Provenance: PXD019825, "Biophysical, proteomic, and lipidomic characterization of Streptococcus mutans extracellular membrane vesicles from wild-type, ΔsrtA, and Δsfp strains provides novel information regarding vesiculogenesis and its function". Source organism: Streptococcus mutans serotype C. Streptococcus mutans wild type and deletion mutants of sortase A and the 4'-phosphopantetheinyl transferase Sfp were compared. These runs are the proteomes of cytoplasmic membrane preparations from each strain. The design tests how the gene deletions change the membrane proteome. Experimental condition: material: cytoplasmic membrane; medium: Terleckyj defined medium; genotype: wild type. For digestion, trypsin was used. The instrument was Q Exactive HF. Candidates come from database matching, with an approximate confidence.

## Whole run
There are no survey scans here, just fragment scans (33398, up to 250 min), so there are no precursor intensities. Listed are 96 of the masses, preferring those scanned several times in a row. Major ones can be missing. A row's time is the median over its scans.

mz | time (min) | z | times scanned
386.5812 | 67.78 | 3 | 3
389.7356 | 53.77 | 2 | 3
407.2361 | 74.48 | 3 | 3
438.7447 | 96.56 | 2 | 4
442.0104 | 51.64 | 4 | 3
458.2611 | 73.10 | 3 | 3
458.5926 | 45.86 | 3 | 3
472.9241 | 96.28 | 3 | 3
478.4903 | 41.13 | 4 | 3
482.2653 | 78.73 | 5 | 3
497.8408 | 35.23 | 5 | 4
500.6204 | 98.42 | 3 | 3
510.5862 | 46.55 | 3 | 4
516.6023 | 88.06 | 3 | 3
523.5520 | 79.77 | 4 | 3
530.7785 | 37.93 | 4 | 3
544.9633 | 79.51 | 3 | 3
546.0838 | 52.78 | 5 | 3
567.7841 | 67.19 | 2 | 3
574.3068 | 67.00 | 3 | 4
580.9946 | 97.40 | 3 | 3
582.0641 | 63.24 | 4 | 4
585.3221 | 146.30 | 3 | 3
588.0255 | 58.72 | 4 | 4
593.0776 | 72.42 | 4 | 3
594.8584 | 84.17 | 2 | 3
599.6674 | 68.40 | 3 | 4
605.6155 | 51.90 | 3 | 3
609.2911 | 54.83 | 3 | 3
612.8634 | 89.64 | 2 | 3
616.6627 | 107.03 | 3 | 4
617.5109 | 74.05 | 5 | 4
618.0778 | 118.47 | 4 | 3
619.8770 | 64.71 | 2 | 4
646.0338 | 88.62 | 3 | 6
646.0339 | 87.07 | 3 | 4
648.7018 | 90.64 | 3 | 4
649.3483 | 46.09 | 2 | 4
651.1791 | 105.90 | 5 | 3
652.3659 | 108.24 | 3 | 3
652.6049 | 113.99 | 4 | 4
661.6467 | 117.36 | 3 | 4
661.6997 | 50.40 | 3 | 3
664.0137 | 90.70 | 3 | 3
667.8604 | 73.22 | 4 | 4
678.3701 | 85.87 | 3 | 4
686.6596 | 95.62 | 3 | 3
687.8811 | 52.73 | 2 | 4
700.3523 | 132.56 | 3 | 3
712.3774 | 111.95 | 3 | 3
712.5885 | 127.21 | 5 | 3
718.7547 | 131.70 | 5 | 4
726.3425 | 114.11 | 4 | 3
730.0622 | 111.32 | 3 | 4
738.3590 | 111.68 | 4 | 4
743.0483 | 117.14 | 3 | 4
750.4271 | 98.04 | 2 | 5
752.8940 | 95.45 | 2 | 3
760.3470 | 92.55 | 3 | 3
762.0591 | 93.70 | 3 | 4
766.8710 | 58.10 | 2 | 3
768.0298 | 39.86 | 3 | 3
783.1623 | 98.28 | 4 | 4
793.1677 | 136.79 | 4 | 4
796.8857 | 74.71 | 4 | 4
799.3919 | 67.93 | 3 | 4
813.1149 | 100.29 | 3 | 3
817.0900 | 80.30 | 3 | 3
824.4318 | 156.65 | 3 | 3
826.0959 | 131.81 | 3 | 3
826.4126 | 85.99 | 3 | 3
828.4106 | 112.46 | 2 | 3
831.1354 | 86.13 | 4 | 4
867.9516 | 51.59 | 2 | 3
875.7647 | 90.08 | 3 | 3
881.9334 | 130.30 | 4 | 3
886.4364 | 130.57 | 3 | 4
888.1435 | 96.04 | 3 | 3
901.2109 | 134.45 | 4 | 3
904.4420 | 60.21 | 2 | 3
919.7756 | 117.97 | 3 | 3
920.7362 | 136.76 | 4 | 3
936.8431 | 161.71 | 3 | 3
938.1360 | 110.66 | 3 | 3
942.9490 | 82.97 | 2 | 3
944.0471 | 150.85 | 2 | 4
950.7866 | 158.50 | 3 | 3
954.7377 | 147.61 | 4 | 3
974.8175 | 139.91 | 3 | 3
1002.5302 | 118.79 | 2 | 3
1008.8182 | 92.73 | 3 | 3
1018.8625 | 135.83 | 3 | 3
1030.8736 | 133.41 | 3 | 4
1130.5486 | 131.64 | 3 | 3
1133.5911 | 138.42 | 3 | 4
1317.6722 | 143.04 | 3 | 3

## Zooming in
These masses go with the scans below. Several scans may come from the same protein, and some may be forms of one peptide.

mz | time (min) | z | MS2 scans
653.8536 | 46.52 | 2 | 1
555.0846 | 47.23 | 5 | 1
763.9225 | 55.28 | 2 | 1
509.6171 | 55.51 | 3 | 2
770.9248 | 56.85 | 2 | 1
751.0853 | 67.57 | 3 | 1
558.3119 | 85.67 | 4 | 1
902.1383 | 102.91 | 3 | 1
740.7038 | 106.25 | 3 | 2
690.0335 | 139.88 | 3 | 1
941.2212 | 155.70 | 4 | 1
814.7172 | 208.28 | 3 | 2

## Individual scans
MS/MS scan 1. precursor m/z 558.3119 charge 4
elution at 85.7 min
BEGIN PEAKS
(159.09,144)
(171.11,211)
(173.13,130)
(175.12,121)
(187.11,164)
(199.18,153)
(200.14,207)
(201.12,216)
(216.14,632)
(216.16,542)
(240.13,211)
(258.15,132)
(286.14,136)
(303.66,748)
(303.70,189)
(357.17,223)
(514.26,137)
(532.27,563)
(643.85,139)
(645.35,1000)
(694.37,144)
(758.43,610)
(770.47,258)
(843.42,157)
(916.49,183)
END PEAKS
Explained peaks: y4 (532.27), y5 (645.35), y6 (758.43), b2 (200.14), b8 (916.49), y2-NH3 (258.15), y4-H2O (514.26)
Interpretation: AKFDLNNIKENLAIIEQQK as its M+1 isotope (0.85)

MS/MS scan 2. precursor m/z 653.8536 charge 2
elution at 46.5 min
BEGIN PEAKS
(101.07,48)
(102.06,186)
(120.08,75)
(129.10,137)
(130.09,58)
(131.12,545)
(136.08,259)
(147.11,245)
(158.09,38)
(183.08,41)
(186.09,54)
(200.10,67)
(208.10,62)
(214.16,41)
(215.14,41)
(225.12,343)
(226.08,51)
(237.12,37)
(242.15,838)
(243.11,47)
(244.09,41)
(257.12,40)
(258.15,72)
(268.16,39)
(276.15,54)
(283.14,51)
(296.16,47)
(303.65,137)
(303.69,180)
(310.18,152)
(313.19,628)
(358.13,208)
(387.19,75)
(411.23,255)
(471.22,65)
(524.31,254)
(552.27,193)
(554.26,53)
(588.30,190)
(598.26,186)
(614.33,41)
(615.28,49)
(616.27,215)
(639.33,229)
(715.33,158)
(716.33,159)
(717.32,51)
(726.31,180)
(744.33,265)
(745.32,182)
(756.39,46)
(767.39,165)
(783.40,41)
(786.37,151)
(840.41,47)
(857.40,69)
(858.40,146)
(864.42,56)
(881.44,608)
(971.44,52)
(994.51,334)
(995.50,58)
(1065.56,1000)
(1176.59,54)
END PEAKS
Explained peaks: y1 (147.11), y2 (310.18), y3 (411.23), y4 (524.31), y5 (639.33), y6 (767.39), y7 (881.44), y8 (994.51), y9 (1065.56), b2 (242.15), b3 (313.19), b7 (783.40), y1-H2O (129.10), y1-NH3 (130.09), y7-NH3 (864.42), y10-NH3 (1176.59), y10-H2O(2+) (588.30), b2-NH3 (225.12), b3-NH3 (296.16), a2 (214.16), int QA (200.10), int LT (215.14), int NQ (243.11), int QD (244.09), int NQD (358.13), int INQD (471.22), Imm-Q (101.07), Imm-Y (136.08)
Interpretation: IQAINQDLTYK (0.99)
Apparently also in the isolation window: EASRGDQLENAAYFEEK, charge 3, m/z 652.97; its peaks: y2 (276.15), y4 (552.27), y5 (715.33), b7 (744.33), y6 (786.37), y7 (857.40), y8 (971.44)

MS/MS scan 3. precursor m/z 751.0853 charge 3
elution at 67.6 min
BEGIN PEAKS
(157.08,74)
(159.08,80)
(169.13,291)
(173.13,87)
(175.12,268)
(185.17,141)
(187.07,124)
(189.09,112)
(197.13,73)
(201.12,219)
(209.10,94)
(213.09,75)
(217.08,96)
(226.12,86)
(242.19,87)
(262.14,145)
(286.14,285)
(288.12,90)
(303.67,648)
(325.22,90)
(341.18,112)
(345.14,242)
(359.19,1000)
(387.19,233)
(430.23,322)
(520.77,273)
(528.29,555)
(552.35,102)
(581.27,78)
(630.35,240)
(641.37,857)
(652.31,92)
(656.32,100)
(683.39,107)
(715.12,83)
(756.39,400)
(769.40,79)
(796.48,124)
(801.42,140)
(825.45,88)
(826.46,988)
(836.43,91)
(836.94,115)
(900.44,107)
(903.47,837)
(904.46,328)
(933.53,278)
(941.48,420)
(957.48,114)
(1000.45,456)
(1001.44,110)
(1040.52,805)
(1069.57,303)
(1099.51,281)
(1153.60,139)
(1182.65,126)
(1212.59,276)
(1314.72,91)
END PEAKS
Explained peaks: y2 (262.14), y3 (359.19), y4 (430.23), y6 (630.35), y8 (826.46), y9 (941.48), b2 (187.07), b3 (286.14), b4 (387.19), b8 (825.45), b10 (1069.57), b11 (1182.65), y3-H2O (341.18), a2 (159.08), int PVK (325.22), int PVKNI (552.35), int PVKNIM (683.39)
Interpretation: ADVTPVKNIMLKDPVSIAPDK (0.99)

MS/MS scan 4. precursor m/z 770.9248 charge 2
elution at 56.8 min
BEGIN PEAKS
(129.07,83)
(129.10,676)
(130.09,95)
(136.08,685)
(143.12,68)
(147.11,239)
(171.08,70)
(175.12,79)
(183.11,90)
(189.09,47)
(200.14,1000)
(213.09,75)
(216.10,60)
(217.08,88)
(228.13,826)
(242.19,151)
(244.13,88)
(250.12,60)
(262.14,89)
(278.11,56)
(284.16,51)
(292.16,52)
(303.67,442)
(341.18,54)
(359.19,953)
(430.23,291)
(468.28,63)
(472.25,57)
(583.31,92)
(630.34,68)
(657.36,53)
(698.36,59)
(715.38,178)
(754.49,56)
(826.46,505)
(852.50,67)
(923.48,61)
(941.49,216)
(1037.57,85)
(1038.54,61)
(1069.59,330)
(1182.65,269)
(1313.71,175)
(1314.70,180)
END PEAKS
Compared with scan 3, the neutral mass is about 710.40 Da lighter. Recurring here: scan 3's y2, y3, y4, y6, y8 and y9. Moved by the same mass: that scan's b11 to 472.25 (b4 here).
Explained peaks: y1 (147.11), y2 (262.14), y3 (359.19), y4 (430.23), y6 (630.34), y8 (826.46), y9 (941.49), y10 (1069.59), y12 (1313.71), y12(2+) (657.36), b2 (228.13), b4 (472.25), b6 (715.38), b11 (1182.65), y1-H2O (129.10), y1-NH3 (130.09), y2-H2O (244.13), y3-H2O (341.18), y9-H2O (923.48), b6-NH3 (698.36), b11-NH3(2+) (583.31), a2 (200.14), int DP (213.09), int LK (242.19), int PVS (284.16), int PVSIA (468.28)
Interpretation: NIMLKDPVSIAPDK (0.99)

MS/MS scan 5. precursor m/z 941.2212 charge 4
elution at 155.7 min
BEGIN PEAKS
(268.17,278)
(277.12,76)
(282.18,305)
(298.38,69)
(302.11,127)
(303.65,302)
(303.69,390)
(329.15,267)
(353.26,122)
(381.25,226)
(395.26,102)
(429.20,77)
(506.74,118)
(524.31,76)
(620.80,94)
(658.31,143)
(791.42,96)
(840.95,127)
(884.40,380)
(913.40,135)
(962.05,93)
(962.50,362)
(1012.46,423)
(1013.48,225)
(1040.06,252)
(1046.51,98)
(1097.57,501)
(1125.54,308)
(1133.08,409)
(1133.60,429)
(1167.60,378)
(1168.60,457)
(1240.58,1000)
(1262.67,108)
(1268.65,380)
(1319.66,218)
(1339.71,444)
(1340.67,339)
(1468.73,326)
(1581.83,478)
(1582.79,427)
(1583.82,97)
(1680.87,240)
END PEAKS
Explained peaks: nothing assigned
Interpretation: no confident match

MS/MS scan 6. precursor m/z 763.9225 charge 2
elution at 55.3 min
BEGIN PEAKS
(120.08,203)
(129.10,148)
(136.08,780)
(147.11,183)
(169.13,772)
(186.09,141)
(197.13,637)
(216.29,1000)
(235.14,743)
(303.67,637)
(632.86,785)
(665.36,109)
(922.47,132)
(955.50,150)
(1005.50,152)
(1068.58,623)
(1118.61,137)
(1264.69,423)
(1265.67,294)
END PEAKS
Explained peaks: y1 (147.11), y7 (955.50), y8 (1068.58), y10 (1264.69), y10(2+) (632.86), y1-H2O (129.10), a2 (235.14), int VP-CO (169.13), int VP (197.13), Imm-Y (136.08)
Interpretation: YVPVIDKEWHLK (0.90)

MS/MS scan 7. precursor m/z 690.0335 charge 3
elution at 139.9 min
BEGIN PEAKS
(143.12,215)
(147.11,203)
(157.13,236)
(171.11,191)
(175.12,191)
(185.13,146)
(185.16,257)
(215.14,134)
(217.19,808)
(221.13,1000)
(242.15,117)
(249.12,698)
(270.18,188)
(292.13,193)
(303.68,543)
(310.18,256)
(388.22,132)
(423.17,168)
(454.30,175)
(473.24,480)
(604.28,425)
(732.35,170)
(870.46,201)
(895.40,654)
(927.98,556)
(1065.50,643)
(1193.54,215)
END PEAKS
Explained peaks: y1 (147.11), y2 (310.18), y3 (473.24), y4 (604.28), y6 (895.40), y8 (1065.50), b2 (249.12), a2 (221.13), int LG-CO (143.12), int LG (171.11), int YQ (292.13)
Interpretation: TFILSSLLGAGLYQMYYK (0.90)

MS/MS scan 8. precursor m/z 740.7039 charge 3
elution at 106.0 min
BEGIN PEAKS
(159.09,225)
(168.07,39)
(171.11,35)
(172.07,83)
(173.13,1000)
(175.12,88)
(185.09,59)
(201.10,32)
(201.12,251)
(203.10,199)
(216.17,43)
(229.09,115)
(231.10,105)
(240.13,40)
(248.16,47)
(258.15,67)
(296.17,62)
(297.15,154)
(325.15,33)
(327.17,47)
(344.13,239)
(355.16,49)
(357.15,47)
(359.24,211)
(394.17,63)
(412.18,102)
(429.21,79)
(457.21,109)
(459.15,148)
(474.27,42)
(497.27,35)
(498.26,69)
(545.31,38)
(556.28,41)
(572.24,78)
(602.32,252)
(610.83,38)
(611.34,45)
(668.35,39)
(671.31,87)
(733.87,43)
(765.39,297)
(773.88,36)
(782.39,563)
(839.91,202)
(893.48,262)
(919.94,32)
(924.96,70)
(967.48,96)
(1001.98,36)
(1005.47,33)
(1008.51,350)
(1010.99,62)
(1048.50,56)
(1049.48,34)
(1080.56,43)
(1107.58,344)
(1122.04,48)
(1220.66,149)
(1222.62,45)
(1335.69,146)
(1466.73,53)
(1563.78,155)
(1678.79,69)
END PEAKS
Explained peaks: nothing assigned
Interpretation: unknown

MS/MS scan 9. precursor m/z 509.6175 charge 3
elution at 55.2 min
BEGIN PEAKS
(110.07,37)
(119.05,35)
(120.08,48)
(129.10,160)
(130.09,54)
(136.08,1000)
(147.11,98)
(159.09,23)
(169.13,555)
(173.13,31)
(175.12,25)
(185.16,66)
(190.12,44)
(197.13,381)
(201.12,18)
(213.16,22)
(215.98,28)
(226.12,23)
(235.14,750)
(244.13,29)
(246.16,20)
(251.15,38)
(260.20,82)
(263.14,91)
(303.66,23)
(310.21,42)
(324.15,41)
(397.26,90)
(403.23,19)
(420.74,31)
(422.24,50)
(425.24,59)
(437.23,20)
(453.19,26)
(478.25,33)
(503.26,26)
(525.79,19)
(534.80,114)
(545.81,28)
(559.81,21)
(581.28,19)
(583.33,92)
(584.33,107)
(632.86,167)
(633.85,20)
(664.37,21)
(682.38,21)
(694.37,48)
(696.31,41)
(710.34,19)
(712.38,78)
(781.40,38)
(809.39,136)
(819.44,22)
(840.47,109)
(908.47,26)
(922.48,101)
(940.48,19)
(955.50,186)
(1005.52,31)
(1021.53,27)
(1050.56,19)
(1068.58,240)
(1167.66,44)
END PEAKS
The same neutral mass as scan 6, at another charge and at about the same time. Shared peaks include that scan's y1, y7, y8 and y10(2+).
Explained peaks: y1 (147.11), y2 (260.20), y3 (397.26), y4 (583.33), y5 (712.38), y6 (840.47), y6(2+) (420.74), y7 (955.50), y7(2+) (478.25), y8 (1068.58), y8(2+) (534.80), y9 (1167.66), y9(2+) (584.33), y10(2+) (632.86), y10(3+) (422.24), b2 (263.14), y1-H2O (129.10), y1-NH3 (130.09), y5-H2O (694.37), y8-H2O(2+) (525.79), a2 (235.14), int VP-CO (169.13), int VI-CO (185.16), int VP (197.13), int VI (213.16), int DK (244.13), int HL (251.15), int PVI (310.21), int WH (324.15), int PVID (425.24), int WHL (437.23), int EWH (453.19), int KEWH (581.28), int PVIDKE (682.38), Imm-H (110.07), Imm-Y (136.08), Imm-W (159.09)
Interpretation: YVPVIDKEWHLK (0.99)

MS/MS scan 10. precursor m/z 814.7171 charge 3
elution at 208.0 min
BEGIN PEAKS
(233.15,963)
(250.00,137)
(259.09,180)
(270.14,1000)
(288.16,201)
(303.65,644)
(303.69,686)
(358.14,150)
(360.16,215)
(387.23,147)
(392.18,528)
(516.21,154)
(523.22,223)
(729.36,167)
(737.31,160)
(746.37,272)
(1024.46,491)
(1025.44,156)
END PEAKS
Explained peaks: y2 (233.15), b3 (288.16), b4 (387.23), b7 (746.37), b9 (1024.46), b3-H2O (270.14), int EE (259.09), int DML (360.16), int LYD (392.18), int DMLY (523.22)
Interpretation: SSLVDMLYDIIWGNQDTEETL (0.90)

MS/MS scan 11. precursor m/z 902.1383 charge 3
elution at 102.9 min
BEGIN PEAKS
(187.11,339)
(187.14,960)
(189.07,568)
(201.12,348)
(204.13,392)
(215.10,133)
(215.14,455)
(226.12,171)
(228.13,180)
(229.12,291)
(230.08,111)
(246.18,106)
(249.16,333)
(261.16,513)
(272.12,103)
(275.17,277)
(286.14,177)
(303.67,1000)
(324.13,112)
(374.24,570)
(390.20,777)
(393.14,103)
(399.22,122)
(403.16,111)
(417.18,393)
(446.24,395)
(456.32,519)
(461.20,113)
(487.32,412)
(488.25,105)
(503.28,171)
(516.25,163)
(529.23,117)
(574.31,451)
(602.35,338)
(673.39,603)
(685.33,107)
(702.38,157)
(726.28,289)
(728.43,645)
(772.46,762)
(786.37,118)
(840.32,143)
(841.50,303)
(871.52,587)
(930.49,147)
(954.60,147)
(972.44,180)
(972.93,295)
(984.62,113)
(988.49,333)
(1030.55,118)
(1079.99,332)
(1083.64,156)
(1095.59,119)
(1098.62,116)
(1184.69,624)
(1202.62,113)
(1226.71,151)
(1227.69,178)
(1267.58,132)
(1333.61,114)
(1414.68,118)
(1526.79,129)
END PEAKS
Explained peaks: y2 (261.16), y3 (374.24), y4 (487.32), y5 (602.35), y6 (673.39), y7 (772.46), y8 (871.52), y9 (984.62), y11 (1226.71), y16(2+) (930.49), y18(2+) (1030.55), b2 (189.07), b4 (417.18), b5 (516.25), a5 (488.25), int VAD (286.14), int VADI (399.22)
Interpretation: GMIDVESLNNNYKQNLVVADILNK (0.99)

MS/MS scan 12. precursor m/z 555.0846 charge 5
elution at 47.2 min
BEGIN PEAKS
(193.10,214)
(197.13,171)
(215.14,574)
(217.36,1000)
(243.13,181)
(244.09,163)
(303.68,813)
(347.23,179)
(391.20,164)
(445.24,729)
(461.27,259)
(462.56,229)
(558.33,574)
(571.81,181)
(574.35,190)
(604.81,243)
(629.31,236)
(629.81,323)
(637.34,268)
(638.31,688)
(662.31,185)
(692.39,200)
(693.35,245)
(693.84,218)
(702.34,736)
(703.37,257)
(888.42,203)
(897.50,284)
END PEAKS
Explained peaks: nothing assigned
Interpretation: none found

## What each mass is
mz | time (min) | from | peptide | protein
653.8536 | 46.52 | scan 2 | IQAINQDLTYK | Chemotaxis protein (A0AAX1K173)
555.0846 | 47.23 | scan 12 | no label | -
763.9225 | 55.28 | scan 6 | YVPVIDKEWHLK | Quaternary amine transport ATP-binding protein (A0AAX1K1G4)
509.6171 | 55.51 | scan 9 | YVPVIDKEWHLK | Quaternary amine transport ATP-binding protein (A0AAX1K1G4)
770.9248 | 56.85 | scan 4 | NIMLKDPVSIAPDK | Quaternary amine transport ATP-binding protein (A0AAX1K1G4)
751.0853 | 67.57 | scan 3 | ADVTPVKNIMLKDPVSIAPDK | Quaternary amine transport ATP-binding protein (A0AAX1K1G4)
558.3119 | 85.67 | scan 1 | AKFDLNNIKENLAIIEQQK as its M+1 isotope | Chemotaxis protein (A0AAX1K173)
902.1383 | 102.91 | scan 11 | GMIDVESLNNNYKQNLVVADILNK | Quaternary amine transport ATP-binding protein (A0AAX1K1G4)
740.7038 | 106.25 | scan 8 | no label | -
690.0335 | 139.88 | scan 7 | TFILSSLLGAGLYQMYYK | Chemotaxis protein (A0AAX1K173)
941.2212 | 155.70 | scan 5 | no label | -
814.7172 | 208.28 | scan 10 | SSLVDMLYDIIWGNQDTEETL | Quaternary amine transport ATP-binding protein (A0AAX1K1G4)

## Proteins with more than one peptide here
- Scans 1, 2 and 7: 3 peptides of Chemotaxis protein (IGS65_005815, A0AAX1K173). These scans cover residues 5-22, 40-58 and 61-71 of its 94 residues.
- Scans 3, 4, 6, 9, 10 and 11: 5 peptides of Quaternary amine transport ATP-binding protein (IGS65_007385, A0AAX1K1G4). These scans cover residues 250-270, 298-321, 346-357 and 363-383 of its 383 residues.